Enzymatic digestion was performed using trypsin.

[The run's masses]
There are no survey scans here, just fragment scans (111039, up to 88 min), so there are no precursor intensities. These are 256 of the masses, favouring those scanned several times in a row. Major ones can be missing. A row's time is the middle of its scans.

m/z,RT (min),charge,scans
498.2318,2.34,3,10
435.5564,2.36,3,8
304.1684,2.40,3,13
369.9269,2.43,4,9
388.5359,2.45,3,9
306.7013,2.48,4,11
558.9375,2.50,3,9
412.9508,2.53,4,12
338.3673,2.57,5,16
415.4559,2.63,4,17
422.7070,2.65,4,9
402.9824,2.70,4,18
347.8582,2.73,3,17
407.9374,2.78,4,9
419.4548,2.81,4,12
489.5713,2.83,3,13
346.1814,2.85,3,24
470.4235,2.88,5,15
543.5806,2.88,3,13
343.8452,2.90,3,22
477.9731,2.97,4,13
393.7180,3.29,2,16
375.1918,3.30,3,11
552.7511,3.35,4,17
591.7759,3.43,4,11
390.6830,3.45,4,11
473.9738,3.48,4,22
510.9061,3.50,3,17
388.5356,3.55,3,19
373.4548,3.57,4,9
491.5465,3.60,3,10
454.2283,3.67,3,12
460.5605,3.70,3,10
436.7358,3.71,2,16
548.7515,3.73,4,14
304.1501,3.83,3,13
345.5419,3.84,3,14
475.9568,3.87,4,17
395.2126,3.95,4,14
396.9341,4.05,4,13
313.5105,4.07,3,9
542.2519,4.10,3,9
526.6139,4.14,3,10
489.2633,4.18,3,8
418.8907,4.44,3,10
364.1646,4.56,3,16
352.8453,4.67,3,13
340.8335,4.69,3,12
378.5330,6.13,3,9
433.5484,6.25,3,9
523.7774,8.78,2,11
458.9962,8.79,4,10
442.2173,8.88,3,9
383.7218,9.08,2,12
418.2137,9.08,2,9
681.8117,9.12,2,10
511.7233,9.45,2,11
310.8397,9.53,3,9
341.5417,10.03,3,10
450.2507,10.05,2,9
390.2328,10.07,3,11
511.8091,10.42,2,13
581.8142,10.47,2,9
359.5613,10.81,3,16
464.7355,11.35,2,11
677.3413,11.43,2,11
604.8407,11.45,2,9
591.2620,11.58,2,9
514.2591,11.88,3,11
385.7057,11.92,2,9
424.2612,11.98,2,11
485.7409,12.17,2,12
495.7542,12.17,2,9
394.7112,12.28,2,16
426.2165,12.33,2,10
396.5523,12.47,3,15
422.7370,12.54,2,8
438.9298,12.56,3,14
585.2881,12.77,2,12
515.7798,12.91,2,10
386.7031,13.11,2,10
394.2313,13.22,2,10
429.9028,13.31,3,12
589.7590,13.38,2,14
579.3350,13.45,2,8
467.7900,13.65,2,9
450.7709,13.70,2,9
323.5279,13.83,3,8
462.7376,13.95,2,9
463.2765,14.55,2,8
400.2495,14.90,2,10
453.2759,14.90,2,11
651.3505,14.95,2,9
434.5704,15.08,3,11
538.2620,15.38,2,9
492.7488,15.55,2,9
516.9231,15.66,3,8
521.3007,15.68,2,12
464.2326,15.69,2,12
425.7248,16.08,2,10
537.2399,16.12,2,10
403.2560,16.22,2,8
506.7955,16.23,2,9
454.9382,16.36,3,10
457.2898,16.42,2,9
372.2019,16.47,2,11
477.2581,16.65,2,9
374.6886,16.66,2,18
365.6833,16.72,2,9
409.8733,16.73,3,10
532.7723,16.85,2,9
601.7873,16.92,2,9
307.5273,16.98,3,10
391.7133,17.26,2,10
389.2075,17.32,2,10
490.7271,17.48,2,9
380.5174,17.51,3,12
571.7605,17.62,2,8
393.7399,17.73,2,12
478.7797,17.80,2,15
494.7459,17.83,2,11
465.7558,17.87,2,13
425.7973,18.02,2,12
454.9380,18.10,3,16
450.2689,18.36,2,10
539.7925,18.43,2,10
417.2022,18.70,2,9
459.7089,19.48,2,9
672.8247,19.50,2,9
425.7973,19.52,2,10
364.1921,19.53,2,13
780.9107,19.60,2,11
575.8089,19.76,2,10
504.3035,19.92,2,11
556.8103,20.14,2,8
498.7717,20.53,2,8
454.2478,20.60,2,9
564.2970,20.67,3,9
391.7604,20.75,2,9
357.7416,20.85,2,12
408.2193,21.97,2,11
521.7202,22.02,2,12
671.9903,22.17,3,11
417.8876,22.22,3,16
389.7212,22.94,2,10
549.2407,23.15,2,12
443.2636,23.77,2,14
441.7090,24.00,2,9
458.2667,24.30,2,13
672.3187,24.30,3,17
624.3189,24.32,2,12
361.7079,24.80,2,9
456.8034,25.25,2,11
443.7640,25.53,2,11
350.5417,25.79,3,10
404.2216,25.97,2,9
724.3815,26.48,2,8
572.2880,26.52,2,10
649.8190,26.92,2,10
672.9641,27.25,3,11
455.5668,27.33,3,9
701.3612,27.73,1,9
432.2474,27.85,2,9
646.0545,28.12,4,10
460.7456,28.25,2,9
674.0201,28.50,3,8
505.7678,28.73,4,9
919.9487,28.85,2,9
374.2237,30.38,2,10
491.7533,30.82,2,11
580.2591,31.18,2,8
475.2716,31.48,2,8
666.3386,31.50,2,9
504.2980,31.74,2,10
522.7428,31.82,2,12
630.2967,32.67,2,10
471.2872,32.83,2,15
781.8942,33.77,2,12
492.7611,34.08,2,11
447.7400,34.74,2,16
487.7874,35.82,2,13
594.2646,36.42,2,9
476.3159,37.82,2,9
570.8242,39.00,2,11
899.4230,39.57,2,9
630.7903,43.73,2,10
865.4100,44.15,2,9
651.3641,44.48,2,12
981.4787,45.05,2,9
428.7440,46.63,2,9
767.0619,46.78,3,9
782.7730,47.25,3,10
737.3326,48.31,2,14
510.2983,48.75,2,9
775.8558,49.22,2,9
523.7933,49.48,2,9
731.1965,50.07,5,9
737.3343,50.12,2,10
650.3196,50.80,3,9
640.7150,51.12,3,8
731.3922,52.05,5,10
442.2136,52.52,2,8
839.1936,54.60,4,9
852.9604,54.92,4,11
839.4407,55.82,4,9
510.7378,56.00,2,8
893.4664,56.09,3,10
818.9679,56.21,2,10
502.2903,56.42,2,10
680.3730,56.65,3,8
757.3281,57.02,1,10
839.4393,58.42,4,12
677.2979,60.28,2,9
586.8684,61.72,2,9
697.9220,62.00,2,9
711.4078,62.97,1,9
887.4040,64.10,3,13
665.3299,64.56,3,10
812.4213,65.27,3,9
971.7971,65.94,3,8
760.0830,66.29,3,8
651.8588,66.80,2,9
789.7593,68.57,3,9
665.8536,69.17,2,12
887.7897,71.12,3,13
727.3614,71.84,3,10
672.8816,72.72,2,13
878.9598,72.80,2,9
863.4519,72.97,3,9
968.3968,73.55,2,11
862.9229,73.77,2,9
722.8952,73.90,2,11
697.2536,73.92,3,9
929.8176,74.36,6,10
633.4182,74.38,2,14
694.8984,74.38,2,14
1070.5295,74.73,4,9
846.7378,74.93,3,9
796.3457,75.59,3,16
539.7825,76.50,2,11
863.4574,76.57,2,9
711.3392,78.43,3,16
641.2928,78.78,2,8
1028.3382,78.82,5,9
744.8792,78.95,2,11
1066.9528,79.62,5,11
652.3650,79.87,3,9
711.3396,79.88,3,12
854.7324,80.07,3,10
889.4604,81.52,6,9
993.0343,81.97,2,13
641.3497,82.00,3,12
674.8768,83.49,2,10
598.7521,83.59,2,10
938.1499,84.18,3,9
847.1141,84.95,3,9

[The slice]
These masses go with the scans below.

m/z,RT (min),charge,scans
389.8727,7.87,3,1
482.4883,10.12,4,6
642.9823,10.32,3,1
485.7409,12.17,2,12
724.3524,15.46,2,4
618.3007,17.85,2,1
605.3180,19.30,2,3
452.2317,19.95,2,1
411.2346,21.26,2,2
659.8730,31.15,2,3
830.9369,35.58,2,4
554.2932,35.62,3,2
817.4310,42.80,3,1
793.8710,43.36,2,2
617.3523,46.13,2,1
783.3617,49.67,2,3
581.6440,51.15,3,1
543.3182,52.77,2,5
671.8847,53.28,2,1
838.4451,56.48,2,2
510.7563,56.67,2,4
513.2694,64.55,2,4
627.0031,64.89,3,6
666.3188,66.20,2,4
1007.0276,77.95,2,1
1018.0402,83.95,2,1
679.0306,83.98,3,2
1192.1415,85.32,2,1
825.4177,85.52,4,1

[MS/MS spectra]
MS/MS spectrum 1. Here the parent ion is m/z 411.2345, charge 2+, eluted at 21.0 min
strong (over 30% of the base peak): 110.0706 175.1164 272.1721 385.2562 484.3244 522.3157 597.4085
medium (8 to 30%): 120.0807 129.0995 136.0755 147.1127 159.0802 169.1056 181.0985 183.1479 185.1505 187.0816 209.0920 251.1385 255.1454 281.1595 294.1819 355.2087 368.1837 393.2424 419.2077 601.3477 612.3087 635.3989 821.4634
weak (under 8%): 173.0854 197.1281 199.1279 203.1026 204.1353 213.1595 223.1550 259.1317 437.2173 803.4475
Identified fragments:
y1: 175.1164
y2: 272.1721
y3: 385.2562
y4: 522.3157
y5: 635.3989
b4: 437.2173
y2-NH3: 255.1454
b4-H2O: 419.2077
p: 821.4634
Imm-H: 110.0706
Matches:
#1 DALHLPR (confident, 99%)

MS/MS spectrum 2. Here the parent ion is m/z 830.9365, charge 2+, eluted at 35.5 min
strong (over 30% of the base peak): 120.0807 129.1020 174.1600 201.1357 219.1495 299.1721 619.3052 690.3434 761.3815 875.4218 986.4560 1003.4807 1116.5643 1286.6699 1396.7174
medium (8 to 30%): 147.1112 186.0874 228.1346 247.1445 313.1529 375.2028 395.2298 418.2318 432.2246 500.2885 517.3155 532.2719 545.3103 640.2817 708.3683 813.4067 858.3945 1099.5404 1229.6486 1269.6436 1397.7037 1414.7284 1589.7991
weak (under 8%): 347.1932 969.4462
Identified fragments:
y1: 147.1112
y3: 347.1932
y4: 418.2318
y5: 532.2719
y6: 619.3052
y7: 690.3434
y8: 761.3815
y9: 875.4218
y10: 1003.4807
y11: 1116.5643
y12: 1229.6486
y13: 1286.6699
y14: 1414.7284
b2: 247.1445
b3: 375.2028
b4: 432.2246
b5: 545.3103
y1-H2O: 129.1020
y9-NH3: 858.3945
y10-NH3: 986.4560
y11-NH3: 1099.5404
y13-NH3: 1269.6436
y14-H2O: 1396.7174
y14-NH3: 1397.7037
a2: 219.1495
a5: 517.3155
int QG: 186.0874
int VQ: 228.1346
int QGL: 299.1721
Imm-F: 120.0807
Matches:
#1 FVQGLLQNAASNAEAK (confident, 99%)

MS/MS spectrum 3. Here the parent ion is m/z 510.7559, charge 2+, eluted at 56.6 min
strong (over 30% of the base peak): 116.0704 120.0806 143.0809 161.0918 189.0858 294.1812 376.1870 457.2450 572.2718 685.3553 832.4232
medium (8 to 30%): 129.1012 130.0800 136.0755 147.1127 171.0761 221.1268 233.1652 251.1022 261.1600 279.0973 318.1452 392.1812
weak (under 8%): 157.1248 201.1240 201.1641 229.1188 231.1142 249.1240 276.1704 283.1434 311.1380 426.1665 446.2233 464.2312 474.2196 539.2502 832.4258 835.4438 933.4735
Identified fragments:
y1: 147.1127
y2: 294.1812
y3: 457.2450
y4: 572.2718
y5: 685.3553
y6: 832.4232
y7: 933.4735
b2: 189.0858
y1-H2O: 129.1012
y2-H2O: 276.1704
b2-H2O: 171.0761
b3-H2O: 318.1452
a2: 161.0918
int LD-CO: 201.1240
int TF-CO: 221.1268
int LD: 229.1188
int TF-H2O: 231.1142
int FL-CO: 233.1652
int TF: 249.1240
int DY-CO: 251.1022
int FL: 261.1600
int DY: 279.0973
int YF-CO: 283.1434
int YF: 311.1380
int FLD: 376.1870
int LDY: 392.1812
int DYF: 426.1665
int FLDY: 539.2502
Imm-F: 120.0806
Imm-Y: 136.0755
Matches:
#1 STFLDYFK (confident, 99%)

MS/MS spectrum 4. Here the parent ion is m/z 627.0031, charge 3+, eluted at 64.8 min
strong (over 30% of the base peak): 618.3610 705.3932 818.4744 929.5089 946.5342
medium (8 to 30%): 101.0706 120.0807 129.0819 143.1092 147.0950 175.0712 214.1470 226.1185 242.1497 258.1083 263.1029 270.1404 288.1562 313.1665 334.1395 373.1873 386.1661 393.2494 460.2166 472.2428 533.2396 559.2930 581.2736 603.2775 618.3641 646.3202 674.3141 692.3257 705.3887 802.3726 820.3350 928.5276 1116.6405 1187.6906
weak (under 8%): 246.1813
Identified fragments:
y2: 246.1813
y3: 393.2494
y5: 618.3610
y6: 705.3932
y7: 818.4744
y8: 946.5342
y10: 1116.6405
b2: 175.0712
b3: 288.1562
b7: 692.3257
y8-H2O: 928.5276
y8-NH3: 929.5089
b6-H2O: 603.2775
b7-H2O: 674.3141
b9-H2O: 802.3726
int PQ: 226.1185
int IQ: 242.1497
int DAA: 258.1083
int FD: 263.1029
int FDA: 334.1395
int PQF: 373.1873
int SPQF: 460.2166
Imm-Q: 101.0706
Imm-F: 120.0807
Matches:
#1 SSIFDAAAGIQLSPQFVK (confident, 99%)

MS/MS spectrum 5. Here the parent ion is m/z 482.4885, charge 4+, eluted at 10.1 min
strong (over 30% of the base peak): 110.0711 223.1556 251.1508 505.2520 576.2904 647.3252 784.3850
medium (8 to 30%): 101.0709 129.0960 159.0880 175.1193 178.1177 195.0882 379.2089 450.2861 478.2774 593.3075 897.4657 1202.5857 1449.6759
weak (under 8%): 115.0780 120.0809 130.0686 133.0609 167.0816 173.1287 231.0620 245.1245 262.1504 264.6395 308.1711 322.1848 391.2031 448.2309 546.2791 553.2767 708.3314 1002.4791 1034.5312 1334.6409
Identified fragments:
y1: 175.1193
y2: 262.1504
y3: 448.2309
y4: 505.2520
y5: 576.2904
y6: 647.3252
y7: 784.3850
y8: 897.4657
y9: 1034.5312
y10²⁺: 546.2791
y12: 1334.6409
y13: 1449.6759
b2: 251.1508
b3: 322.1848
b4: 379.2089
b5: 478.2774
b6: 593.3075
b7: 708.3314
y2-NH3: 245.1245
y11-NH3: 1202.5857
a2: 223.1556
a5: 450.2861
int GH: 195.0882
int DD: 231.0620
int GHL: 308.1711
Imm-Q: 101.0709
Imm-H: 110.0711
Matches:
#1 HLAGVDDQGHLHAAGWSR (confident, 99%)

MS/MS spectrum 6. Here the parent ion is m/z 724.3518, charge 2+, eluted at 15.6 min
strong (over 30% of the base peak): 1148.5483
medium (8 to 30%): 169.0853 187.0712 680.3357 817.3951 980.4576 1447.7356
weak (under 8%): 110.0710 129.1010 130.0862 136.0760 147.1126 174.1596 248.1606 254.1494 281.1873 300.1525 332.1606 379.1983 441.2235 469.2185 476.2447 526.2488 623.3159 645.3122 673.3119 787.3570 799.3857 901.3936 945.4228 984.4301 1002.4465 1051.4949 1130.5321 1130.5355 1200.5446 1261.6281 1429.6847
Identified fragments:
y1: 147.1126
y2: 248.1606
y5: 476.2447
y6: 623.3159
y7: 680.3357
y8: 817.3951
y9: 980.4576
y10: 1051.4949
y10²⁺: 526.2488
y11: 1148.5483
y12: 1261.6281
b2: 187.0712
b3: 300.1525
b12: 1200.5446
y1-H2O: 129.1010
y1-NH3: 130.0862
y7-NH3²⁺: 332.1606
y8-H2O: 799.3857
y11-H2O: 1130.5355
b4-H2O: 379.1983
int PAYH: 469.2185
int PAYHGF: 673.3119
Imm-H: 110.0710
Imm-Y: 136.0760
Matches:
#1 EGIPAYHGFGGNTK (confident, 99%)

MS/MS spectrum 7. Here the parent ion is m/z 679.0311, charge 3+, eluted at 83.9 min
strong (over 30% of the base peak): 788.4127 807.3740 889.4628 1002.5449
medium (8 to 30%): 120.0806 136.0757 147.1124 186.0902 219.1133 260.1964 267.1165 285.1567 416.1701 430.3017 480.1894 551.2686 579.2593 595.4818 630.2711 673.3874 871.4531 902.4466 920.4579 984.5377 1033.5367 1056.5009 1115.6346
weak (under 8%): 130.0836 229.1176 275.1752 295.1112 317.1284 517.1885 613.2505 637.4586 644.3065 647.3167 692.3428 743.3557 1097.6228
Identified fragments:
y1: 147.1124
y2: 260.1964
y4: 430.3017
y6: 673.3874
y7: 788.4127
y8: 889.4628
y9: 1002.5449
y10: 1115.6346
b2: 295.1112
b4: 480.1894
b5: 579.2593
b6: 692.3428
b7: 807.3740
b8: 920.4579
b9: 1033.5367
y8-H2O: 871.4531
y9-H2O: 984.5377
y10-H2O: 1097.6228
b8-H2O: 902.4466
a2: 267.1165
int LD: 229.1176
int GQV: 285.1567
int MGQ: 317.1284
Imm-Y: 136.0757
Matches:
#1 YMGQVLDILLTDNEGIIK (confident, 99%)

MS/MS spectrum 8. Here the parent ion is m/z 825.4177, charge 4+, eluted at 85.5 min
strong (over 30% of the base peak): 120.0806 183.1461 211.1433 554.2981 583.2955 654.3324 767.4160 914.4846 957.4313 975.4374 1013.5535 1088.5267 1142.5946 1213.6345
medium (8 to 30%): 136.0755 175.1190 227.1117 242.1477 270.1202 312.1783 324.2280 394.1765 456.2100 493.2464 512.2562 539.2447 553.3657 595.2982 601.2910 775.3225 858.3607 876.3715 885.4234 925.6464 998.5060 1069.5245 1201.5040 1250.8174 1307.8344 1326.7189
Identified fragments:
y1: 175.1190
y2: 312.1783
y4: 512.2562
y5: 583.2955
y6: 654.3324
y7: 767.4160
y8: 914.4846
y9: 1013.5535
y10: 1142.5946
y11: 1213.6345
y12: 1326.7189
b7: 775.3225
b8: 876.3715
b9: 975.4374
b10: 1088.5267
y16-NH3²⁺: 885.4234
b8-H2O: 858.3607
b9-H2O: 957.4313
int LP: 211.1433
int LPL: 324.2280
int PETQ: 456.2100
Imm-F: 120.0806
Matches:
#1 FGDPETQTVLPLLTEDTDLAEVFLAAAEHR (confident, 99%)

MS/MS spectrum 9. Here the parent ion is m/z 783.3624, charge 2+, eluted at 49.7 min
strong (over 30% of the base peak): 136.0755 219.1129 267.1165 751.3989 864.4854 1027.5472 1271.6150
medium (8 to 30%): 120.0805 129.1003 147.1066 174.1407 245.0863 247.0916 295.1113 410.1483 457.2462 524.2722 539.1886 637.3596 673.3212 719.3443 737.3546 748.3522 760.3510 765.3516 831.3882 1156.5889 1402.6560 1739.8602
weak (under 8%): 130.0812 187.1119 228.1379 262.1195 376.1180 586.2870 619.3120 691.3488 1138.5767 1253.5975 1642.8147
Identified fragments:
y4: 524.2722
y5: 637.3596
y6: 751.3989
y7: 864.4854
y8: 1027.5472
y9: 1156.5889
y10: 1271.6150
y11: 1402.6560
b2: 295.1113
y9-H2O: 1138.5767
y10-H2O: 1253.5975
a2: 267.1165
int MDE: 376.1180
Imm-Y: 136.0755
Matches:
#1 YMDEYLNLDYVK (confident, 99%)

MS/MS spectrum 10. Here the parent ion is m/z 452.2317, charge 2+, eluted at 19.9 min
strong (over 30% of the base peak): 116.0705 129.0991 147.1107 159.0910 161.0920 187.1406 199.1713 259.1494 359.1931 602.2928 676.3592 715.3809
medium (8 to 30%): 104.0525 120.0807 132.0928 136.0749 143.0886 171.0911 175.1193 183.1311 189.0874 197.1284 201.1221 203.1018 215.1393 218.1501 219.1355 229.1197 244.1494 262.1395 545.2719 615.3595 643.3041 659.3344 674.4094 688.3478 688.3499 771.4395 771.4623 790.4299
Identified fragments:
y1: 147.1107
y2: 262.1395
y5: 602.2928
y6: 715.3809
b2: 189.0874
b4: 359.1931
b5: 545.2719
a2: 161.0920
Imm-W: 159.0910
Matches:
#1 STLGWPDK (confident, 99%)

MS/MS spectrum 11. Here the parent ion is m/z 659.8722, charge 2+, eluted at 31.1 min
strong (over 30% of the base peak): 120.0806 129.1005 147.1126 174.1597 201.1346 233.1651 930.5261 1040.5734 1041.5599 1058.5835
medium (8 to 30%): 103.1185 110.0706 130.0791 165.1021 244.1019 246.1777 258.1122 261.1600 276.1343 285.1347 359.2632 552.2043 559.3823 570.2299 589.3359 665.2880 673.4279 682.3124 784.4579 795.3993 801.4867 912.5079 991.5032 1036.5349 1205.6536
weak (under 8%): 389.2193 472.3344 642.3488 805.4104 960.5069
Identified fragments:
y1: 147.1126
y2: 246.1777
y3: 359.2632
y5: 559.3823
y6: 673.4279
y7: 801.4867
y8: 930.5261
y9: 1058.5835
y10: 1205.6536
b2: 261.1600
b3: 389.2193
y7-NH3: 784.4579
y8-H2O: 912.5079
y9-H2O: 1040.5734
y9-NH3: 1041.5599
a2: 233.1651
int FQ: 276.1343
Imm-F: 120.0806
Matches:
#1 LFQEQNSIIVK (confident, 99%)

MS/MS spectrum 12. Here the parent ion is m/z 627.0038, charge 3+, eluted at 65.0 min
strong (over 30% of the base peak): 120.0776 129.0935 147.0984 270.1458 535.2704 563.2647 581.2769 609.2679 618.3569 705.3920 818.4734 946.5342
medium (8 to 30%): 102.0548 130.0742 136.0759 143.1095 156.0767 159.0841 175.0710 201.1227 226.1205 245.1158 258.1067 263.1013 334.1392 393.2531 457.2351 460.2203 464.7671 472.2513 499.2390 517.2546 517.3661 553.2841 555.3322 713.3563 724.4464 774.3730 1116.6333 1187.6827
Same precursor as scan 4 and at about the same time. Recurring here: scan 4's b2, y3, y5, y6, y7, y8 and y10.
Identified fragments:
y3: 393.2531
y5: 618.3569
y6: 705.3920
y7: 818.4734
y8: 946.5342
y10: 1116.6333
y11: 1187.6827
b2: 175.0710
y8-H2O²⁺: 464.7671
b3-H2O: 270.1458
int DAA: 258.1067
int FDA: 334.1392
int SPQF: 460.2203
int PQFV: 472.2513
Matches:
#1 SSIFDAAAGIQLSPQFVK (probable, 90%)

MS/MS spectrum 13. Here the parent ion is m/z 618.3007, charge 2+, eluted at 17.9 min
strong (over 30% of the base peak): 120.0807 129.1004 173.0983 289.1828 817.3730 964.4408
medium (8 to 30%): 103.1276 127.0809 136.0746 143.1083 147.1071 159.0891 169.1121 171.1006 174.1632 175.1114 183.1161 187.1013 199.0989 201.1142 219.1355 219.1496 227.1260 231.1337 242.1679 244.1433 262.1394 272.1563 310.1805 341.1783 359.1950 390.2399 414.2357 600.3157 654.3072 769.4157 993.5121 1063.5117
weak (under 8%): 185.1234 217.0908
Identified fragments:
y2: 310.1805
y6: 654.3072
y7: 817.3730
y8: 964.4408
y9: 1063.5117
b3: 272.1563
Imm-F: 120.0807
Imm-Y: 136.0746
Matches:
#1 TAVFYGGTEYK (confident, 99%)

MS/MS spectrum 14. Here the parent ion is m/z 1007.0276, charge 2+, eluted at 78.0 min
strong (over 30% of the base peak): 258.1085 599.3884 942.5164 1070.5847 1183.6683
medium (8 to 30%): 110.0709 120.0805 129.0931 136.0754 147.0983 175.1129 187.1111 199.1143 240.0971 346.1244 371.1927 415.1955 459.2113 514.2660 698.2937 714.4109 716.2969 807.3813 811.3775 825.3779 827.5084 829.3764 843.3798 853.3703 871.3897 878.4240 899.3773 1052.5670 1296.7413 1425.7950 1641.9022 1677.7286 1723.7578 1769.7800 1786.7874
Identified fragments:
y5: 599.3884
y6: 714.4109
y7: 827.5084
y8: 942.5164
y9: 1070.5847
y10: 1183.6683
y11: 1296.7413
y12: 1425.7950
y14: 1641.9022
b2: 258.1085
b3: 371.1927
b6: 716.2969
y9-H2O: 1052.5670
b2-H2O: 240.0971
b6-H2O: 698.2937
b7-H2O: 811.3775
int SEE: 346.1244
int ISEE: 459.2113
Matches:
#1 EQISEEILQDIDPTLLR selected as M+1 (probable, 90%)

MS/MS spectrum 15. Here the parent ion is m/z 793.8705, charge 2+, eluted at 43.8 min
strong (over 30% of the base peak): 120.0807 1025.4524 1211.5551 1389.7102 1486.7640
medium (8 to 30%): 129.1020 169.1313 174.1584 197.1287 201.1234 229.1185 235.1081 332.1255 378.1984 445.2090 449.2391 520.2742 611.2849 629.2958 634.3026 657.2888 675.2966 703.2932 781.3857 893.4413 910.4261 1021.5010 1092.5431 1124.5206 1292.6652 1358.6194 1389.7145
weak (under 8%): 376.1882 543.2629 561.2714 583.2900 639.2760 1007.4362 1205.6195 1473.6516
Identified fragments:
y4: 378.1984
y5: 449.2391
y6: 520.2742
y8: 781.3857
y9: 910.4261
y10: 1025.4524
y11: 1124.5206
y12: 1211.5551
y13: 1358.6194
y14: 1473.6516
b2: 229.1185
b3: 376.1882
y1-H2O: 129.1020
y10-H2O: 1007.4362
b4-H2O: 445.2090
a2: 201.1234
int FS: 235.1081
Imm-F: 120.0807
Matches:
#1 IDFSVDEFNAASGSK (confident, 99%)

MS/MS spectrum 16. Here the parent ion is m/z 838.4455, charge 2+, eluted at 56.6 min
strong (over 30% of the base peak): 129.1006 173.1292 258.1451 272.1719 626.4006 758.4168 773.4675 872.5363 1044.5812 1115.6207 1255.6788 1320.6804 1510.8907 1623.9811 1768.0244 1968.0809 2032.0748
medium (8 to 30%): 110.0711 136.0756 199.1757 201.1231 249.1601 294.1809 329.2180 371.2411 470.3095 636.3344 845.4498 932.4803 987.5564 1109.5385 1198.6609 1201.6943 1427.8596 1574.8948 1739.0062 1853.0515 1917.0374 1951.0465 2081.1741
Identified fragments:
y2: 272.1719
y3: 371.2411
y4: 470.3095
y6: 626.4006
y7: 773.4675
y8: 872.5363
y9: 987.5564
y10: 1044.5812
y11: 1115.6207
b2: 201.1231
b3: 258.1451
y12-CH4SO: 1198.6609
y13-CH4SO: 1255.6788
a2: 173.1292
Matches:
#1 SLGVGM[+15.9949]AGDVFGVVVPR (confident, 99%)

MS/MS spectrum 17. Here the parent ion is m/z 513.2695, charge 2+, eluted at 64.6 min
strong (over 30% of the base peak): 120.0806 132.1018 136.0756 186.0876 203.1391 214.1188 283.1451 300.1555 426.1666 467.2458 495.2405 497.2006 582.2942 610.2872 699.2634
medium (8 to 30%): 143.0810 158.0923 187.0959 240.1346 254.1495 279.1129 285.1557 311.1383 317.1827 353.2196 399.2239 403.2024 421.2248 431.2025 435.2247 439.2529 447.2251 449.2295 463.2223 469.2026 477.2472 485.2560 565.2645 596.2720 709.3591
Identified fragments:
y1: 132.1018
y2: 203.1391
y3: 317.1827
b2: 311.1383
b3: 426.1666
b4: 497.2006
b5: 610.2872
b6: 709.3591
y3-NH3: 300.1555
y4-NH3: 399.2239
a2: 283.1451
a5: 582.2942
int NA-CO: 158.0923
int NA: 186.0876
int VN: 214.1188
int VNA: 285.1557
int YDAI: 463.2223
Imm-F: 120.0806
Imm-Y: 136.0756
Matches:
#1 FYDAIVNAL (confident, 99%)

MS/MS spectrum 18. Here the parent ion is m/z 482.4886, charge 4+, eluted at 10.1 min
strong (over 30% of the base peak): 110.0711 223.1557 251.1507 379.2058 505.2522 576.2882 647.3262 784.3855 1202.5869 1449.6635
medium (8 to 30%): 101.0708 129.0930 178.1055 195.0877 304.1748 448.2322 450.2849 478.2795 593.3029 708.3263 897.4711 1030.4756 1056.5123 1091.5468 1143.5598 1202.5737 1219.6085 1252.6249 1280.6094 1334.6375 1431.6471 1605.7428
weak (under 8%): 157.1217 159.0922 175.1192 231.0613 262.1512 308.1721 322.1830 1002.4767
Same precursor as scan 5 and at about the same time. Shared peaks include that scan's y3, y4, y5, y6, y7, y8, y12 and y13.
Identified fragments:
y1: 175.1192
y2: 262.1512
y3: 448.2322
y4: 505.2522
y5: 576.2882
y6: 647.3262
y7: 784.3855
y8: 897.4711
y10: 1091.5468
y11: 1219.6085
y12: 1334.6375
y13: 1449.6635
y15: 1605.7428
b2: 251.1507
b3: 322.1830
b4: 379.2058
b5: 478.2795
b6: 593.3029
b7: 708.3263
b10: 1030.4756
b11: 1143.5598
b12: 1280.6094
y11-NH3: 1202.5869
y13-H2O: 1431.6471
b3-H2O: 304.1748
a2: 223.1557
a5: 450.2849
a10: 1002.4767
a12: 1252.6249
int GH: 195.0877
int DD: 231.0613
int GHL: 308.1721
Imm-Q: 101.0708
Imm-H: 110.0711
Imm-W: 159.0922
Matches:
#1 HLAGVDDQGHLHAAGWSR (confident, 99%)

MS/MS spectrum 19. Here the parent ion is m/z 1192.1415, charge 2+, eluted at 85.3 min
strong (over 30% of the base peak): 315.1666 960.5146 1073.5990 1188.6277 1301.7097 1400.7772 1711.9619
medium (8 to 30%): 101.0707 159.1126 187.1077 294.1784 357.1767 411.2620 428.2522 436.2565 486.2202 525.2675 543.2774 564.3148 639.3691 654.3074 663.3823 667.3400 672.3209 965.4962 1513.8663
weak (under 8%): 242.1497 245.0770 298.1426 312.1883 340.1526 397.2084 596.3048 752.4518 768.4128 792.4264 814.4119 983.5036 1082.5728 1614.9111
Identified fragments:
y2: 294.1784
y4: 436.2565
y5: 564.3148
y6: 663.3823
y7: 792.4264
y9: 960.5146
y10: 1073.5990
y11: 1188.6277
y12: 1301.7097
y13: 1400.7772
y14: 1513.8663
y15: 1614.9111
y16: 1711.9619
b2: 187.1077
b3: 315.1666
b4: 428.2522
b5: 543.2774
b6: 672.3209
b9: 983.5036
b10: 1082.5728
b3-NH3: 298.1426
b5-H2O: 525.2675
b6-H2O: 654.3074
b9-H2O: 965.4962
a2: 159.1126
int QL: 242.1497
int DE: 245.0770
int QLD: 357.1767
int DLPA: 397.2084
int PTLV: 411.2620
int QLDE: 486.2202
int PAEVQA: 596.3048
int PTLVLD: 639.3691
Imm-Q: 101.0707
Matches:
#1 SVQLDEPTLVLDLPAEVQAAFK (confident, 99%)

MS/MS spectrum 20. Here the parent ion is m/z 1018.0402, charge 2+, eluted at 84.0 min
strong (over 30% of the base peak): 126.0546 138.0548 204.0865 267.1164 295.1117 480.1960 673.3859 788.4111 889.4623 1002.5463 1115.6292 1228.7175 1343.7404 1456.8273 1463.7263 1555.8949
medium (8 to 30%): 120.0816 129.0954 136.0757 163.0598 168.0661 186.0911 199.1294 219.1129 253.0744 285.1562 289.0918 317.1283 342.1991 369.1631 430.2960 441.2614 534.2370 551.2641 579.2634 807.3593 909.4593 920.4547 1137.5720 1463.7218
Same neutral mass as scan 7, at another charge and at about the same time. The peaks in common include scan 7's b7, b8, y4, y6, y7, y8, y9 and y10.
Identified fragments:
y4: 430.2960
y6: 673.3859
y7: 788.4111
y8: 889.4623
y9: 1002.5463
y10: 1115.6292
y11: 1228.7175
y12: 1343.7404
y13: 1456.8273
y14: 1555.8949
b2: 295.1117
b4: 480.1960
b5: 579.2634
b7: 807.3593
b8: 920.4547
a2: 267.1164
a5: 551.2641
int GQV: 285.1562
int MGQ: 317.1283
Imm-Y: 136.0757
Matches:
#1 YMGQVLDILLTDNEGIIK (confident, 99%)

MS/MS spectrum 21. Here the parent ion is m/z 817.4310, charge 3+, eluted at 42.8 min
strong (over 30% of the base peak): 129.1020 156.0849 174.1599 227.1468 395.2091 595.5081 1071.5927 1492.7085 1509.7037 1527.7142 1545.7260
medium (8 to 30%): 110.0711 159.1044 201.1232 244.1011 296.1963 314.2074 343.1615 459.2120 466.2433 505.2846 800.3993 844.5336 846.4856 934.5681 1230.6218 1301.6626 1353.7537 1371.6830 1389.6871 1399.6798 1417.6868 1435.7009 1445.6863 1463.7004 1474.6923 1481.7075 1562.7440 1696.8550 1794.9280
Identified fragments:
y4: 395.2091
y5: 466.2433
y9: 846.4856
y12: 1071.5927
y20: 1794.9280
b3: 314.2074
b3-H2O: 296.1963
Imm-H: 110.0711
Matches:
#1 LLSVDQVASANSGHPGAPLGLAPAAH (possible, 60%)
#2 something else (possible, 40%)

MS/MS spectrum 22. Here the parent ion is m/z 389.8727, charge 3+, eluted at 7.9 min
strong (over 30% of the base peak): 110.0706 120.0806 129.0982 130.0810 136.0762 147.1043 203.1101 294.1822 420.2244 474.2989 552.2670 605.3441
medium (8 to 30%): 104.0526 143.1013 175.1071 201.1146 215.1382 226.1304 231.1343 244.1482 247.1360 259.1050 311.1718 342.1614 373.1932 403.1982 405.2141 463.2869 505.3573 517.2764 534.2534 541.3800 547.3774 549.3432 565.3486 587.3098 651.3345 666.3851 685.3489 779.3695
Identified fragments:
y2: 294.1822
y4: 552.2670
y5: 651.3345
b3: 420.2244
b4: 517.2764
b6²⁺: 373.1932
y3-H2O: 405.2141
y3-H2O²⁺: 203.1101
y4-H2O: 534.2534
b2-H2O²⁺: 120.0806
b3-NH3: 403.1982
Imm-Y: 136.0762
Matches:
#1 KQYPVEEFK (confident, 99%)

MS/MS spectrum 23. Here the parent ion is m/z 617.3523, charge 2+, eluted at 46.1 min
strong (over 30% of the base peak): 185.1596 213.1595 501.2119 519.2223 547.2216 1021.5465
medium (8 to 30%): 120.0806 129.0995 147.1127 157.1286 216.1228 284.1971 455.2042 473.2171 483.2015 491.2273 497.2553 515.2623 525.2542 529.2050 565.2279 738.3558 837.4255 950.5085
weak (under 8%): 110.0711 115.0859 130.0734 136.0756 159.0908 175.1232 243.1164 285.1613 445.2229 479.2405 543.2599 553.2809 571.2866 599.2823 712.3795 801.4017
Identified fragments:
y1: 147.1127
y5: 738.3558
y6: 837.4255
y7: 950.5085
y8: 1021.5465
b2: 213.1595
b3: 284.1971
Imm-Y: 136.0756
Imm-W: 159.0908
Matches:
#1 LVALVNQWYK (confident, 99%)

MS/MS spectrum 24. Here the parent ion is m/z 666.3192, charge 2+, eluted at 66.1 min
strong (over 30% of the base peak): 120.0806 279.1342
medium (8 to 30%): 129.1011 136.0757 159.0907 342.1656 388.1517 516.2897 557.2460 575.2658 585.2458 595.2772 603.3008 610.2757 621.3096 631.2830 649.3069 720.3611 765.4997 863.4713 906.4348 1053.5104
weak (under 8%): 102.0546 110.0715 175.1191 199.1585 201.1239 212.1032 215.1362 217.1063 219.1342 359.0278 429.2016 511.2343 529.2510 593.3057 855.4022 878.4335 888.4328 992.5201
Identified fragments:
y2: 279.1342
b5: 649.3069
b6: 720.3611
b7: 906.4348
b8: 1053.5104
b7-H2O: 888.4328
int DLEA: 429.2016
Imm-E: 102.0546
Imm-F: 120.0806
Imm-Y: 136.0757
Imm-W: 159.0907
Matches:
#1 KYDLEAWFPY (likely, 65%)
#2 something else (unlikely, 35%)

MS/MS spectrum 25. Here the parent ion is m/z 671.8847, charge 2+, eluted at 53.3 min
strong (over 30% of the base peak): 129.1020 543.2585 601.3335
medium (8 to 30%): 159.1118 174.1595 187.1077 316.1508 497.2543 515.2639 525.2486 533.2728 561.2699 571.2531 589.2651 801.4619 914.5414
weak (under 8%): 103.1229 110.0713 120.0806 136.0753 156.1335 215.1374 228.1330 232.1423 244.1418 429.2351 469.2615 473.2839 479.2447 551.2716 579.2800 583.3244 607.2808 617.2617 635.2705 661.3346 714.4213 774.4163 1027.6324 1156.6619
Identified fragments:
y2: 232.1423
y4: 473.2839
y6: 714.4213
y7: 801.4619
y8: 914.5414
y9: 1027.6324
y10: 1156.6619
b2: 187.1077
b3: 316.1508
b4: 429.2351
a2: 159.1118
Matches:
#1 SVEIISQIIQGR (probable, 90%)

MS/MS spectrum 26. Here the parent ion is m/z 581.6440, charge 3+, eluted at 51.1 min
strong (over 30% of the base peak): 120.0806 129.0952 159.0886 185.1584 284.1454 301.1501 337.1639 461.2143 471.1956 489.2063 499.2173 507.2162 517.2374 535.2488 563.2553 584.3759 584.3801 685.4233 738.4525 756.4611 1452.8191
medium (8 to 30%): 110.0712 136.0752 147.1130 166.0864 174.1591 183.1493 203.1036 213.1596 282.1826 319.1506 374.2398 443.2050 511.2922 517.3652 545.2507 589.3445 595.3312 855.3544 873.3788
Identified fragments:
y1: 147.1130
y3: 374.2398
y5: 584.3759
y6: 685.4233
y7: 756.4611
b8: 873.3788
y7-H2O: 738.4525
Matches:
#1 TNGLWDDAIATPIVQK selected as M+1 (probable, 90%)

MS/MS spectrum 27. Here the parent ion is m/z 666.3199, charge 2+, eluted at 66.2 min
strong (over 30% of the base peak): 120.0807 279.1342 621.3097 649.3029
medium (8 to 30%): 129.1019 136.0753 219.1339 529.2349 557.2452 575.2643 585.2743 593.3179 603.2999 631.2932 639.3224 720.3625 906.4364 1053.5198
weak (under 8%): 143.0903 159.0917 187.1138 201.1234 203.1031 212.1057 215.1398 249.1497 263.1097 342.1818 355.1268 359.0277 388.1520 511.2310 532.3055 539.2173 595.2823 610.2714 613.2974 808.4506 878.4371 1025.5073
Identified fragments:
y2: 279.1342
b6: 720.3625
b7: 906.4364
b8: 1053.5198
a7: 878.4371
a8: 1025.5073
Imm-F: 120.0807
Imm-Y: 136.0753
Imm-W: 159.0917
Matches:
#1 KYDLEAWFPY (possible, 50%)
#2 something else (possible, 50%)

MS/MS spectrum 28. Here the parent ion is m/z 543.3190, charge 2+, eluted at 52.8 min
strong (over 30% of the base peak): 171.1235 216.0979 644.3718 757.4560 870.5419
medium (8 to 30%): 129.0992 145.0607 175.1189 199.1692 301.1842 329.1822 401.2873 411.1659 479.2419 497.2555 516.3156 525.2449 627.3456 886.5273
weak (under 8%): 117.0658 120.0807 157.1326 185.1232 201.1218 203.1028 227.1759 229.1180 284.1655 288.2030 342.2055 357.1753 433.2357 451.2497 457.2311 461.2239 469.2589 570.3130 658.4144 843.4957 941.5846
Identified fragments:
y1: 175.1189
y2: 288.2030
y3: 401.2873
y4: 516.3156
y5: 644.3718
y6: 757.4560
y7: 870.5419
y8: 941.5846
b2: 145.0607
b3: 216.0979
b4: 329.1822
y5-NH3: 627.3456
a2: 117.0658
int DL-CO: 201.1218
int LI: 227.1759
int DL: 229.1180
int IQD: 357.1753
Matches:
#1 SGALIQDLLR (confident, 99%)

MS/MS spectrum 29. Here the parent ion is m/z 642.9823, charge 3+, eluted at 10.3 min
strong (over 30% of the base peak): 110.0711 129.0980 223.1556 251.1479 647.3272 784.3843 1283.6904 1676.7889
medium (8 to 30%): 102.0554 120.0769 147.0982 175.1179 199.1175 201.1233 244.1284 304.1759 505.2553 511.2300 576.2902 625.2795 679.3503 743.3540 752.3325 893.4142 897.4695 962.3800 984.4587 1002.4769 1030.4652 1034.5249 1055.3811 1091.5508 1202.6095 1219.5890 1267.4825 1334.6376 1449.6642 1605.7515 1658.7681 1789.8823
The same neutral mass as scan 5, at another charge and at about the same time. Shared peaks include scan 5's y4, y5, y6, y7, y8, y9, y12 and y13.
Identified fragments:
y1: 175.1179
y4: 505.2553
y5: 576.2902
y6: 647.3272
y7: 784.3843
y8: 897.4695
y9: 1034.5249
y10: 1091.5508
y12: 1334.6376
y13: 1449.6642
y15: 1605.7515
y16: 1676.7889
y17: 1789.8823
b2: 251.1479
b9: 893.4142
b10: 1030.4652
y16-H2O: 1658.7681
b3-H2O: 304.1759
a2: 223.1556
a10: 1002.4769
Imm-H: 110.0711
Matches:
#1 HLAGVDDQGHLHAAGWSR (confident, 99%)

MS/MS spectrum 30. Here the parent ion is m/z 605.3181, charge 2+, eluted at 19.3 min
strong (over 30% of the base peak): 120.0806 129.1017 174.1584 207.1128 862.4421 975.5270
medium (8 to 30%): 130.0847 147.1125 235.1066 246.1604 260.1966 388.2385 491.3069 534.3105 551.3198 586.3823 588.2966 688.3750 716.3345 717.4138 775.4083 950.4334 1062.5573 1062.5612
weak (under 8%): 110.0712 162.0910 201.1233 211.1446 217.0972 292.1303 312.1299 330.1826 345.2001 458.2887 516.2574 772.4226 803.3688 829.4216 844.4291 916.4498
Identified fragments:
y1: 147.1125
y2: 260.1966
y4: 551.3198
y5: 688.3750
y6: 775.4083
y7: 862.4421
y8: 975.5270
y9: 1062.5573
b2: 235.1066
b8: 950.4334
y1-H2O: 129.1017
y1-NH3: 130.0847
y7-H2O: 844.4291
b2-H2O: 217.0972
b3-H2O: 330.1826
a2: 207.1128
int SI: 201.1233
int YQ: 292.1303
int SSH: 312.1299
Imm-H: 110.0712
Imm-F: 120.0806
Matches:
#1 FSISSHYQLK (confident, 99%)

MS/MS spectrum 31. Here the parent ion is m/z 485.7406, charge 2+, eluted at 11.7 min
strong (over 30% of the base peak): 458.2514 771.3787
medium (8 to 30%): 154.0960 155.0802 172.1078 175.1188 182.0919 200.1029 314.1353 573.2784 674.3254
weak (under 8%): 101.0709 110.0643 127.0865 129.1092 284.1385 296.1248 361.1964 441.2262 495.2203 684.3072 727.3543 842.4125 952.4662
Identified fragments:
y1: 175.1188
y2: 361.1964
y3: 458.2514
y4: 573.2784
y5: 674.3254
y6: 771.3787
y7: 842.4125
b2: 200.1029
y3-NH3: 441.2262
b2-H2O: 182.0919
b5-H2O: 495.2203
a1: 101.0709
a2: 172.1078
int PW: 284.1385
int PTD-H2O: 296.1248
int PTD: 314.1353
Matches:
#1 QAPTDPWR (confident, 99%)

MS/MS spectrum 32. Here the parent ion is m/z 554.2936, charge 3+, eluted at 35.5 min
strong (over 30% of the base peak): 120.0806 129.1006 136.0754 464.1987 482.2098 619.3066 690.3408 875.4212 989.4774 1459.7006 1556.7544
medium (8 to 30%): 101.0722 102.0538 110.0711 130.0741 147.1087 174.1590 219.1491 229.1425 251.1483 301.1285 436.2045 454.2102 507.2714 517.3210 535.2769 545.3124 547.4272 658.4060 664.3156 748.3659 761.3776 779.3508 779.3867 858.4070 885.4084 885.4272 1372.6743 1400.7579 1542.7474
The same neutral mass as scan 2, in a different charge state and at about the same time. The peaks in common include that scan's b5, y6, y7, y8 and y9.
Identified fragments:
y6: 619.3066
y7: 690.3408
y8: 761.3776
y9: 875.4212
b5: 545.3124
y1-H2O: 129.1006
a2: 219.1491
Imm-Q: 101.0722
Imm-E: 102.0538
Imm-F: 120.0806
Matches:
#1 FVQGLLQNAASNAEAK (probable, 90%)

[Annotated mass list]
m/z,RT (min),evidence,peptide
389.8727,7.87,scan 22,KQYPVEEFK
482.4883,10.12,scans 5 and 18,HLAGVDDQGHLHAAGWSR
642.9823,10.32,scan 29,HLAGVDDQGHLHAAGWSR
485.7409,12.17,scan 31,QAPTDPWR
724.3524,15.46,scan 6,EGIPAYHGFGGNTK
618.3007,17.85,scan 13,TAVFYGGTEYK
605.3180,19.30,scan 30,FSISSHYQLK
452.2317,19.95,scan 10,STLGWPDK
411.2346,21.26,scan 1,DALHLPR
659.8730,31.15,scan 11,LFQEQNSIIVK
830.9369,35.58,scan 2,FVQGLLQNAASNAEAK
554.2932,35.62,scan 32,FVQGLLQNAASNAEAK
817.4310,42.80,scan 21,LLSVDQVASANSGHPGAPLGLAPAAH (uncertain)
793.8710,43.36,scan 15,IDFSVDEFNAASGSK
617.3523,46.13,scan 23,LVALVNQWYK
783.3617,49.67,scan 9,YMDEYLNLDYVK
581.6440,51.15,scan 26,TNGLWDDAIATPIVQK selected as M+1
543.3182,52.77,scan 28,SGALIQDLLR
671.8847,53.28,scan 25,SVEIISQIIQGR
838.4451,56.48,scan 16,SLGVGM[+15.9949]AGDVFGVVVPR
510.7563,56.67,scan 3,STFLDYFK
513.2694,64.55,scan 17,FYDAIVNAL
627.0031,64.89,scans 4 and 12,SSIFDAAAGIQLSPQFVK
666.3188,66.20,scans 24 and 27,KYDLEAWFPY (uncertain)
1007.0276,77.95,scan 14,EQISEEILQDIDPTLLR selected as M+1
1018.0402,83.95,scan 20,YMGQVLDILLTDNEGIIK
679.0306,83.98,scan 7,YMGQVLDILLTDNEGIIK
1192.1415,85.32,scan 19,SVQLDEPTLVLDLPAEVQAAFK
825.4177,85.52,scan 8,FGDPETQTVLPLLTEDTDLAEVFLAAAEHR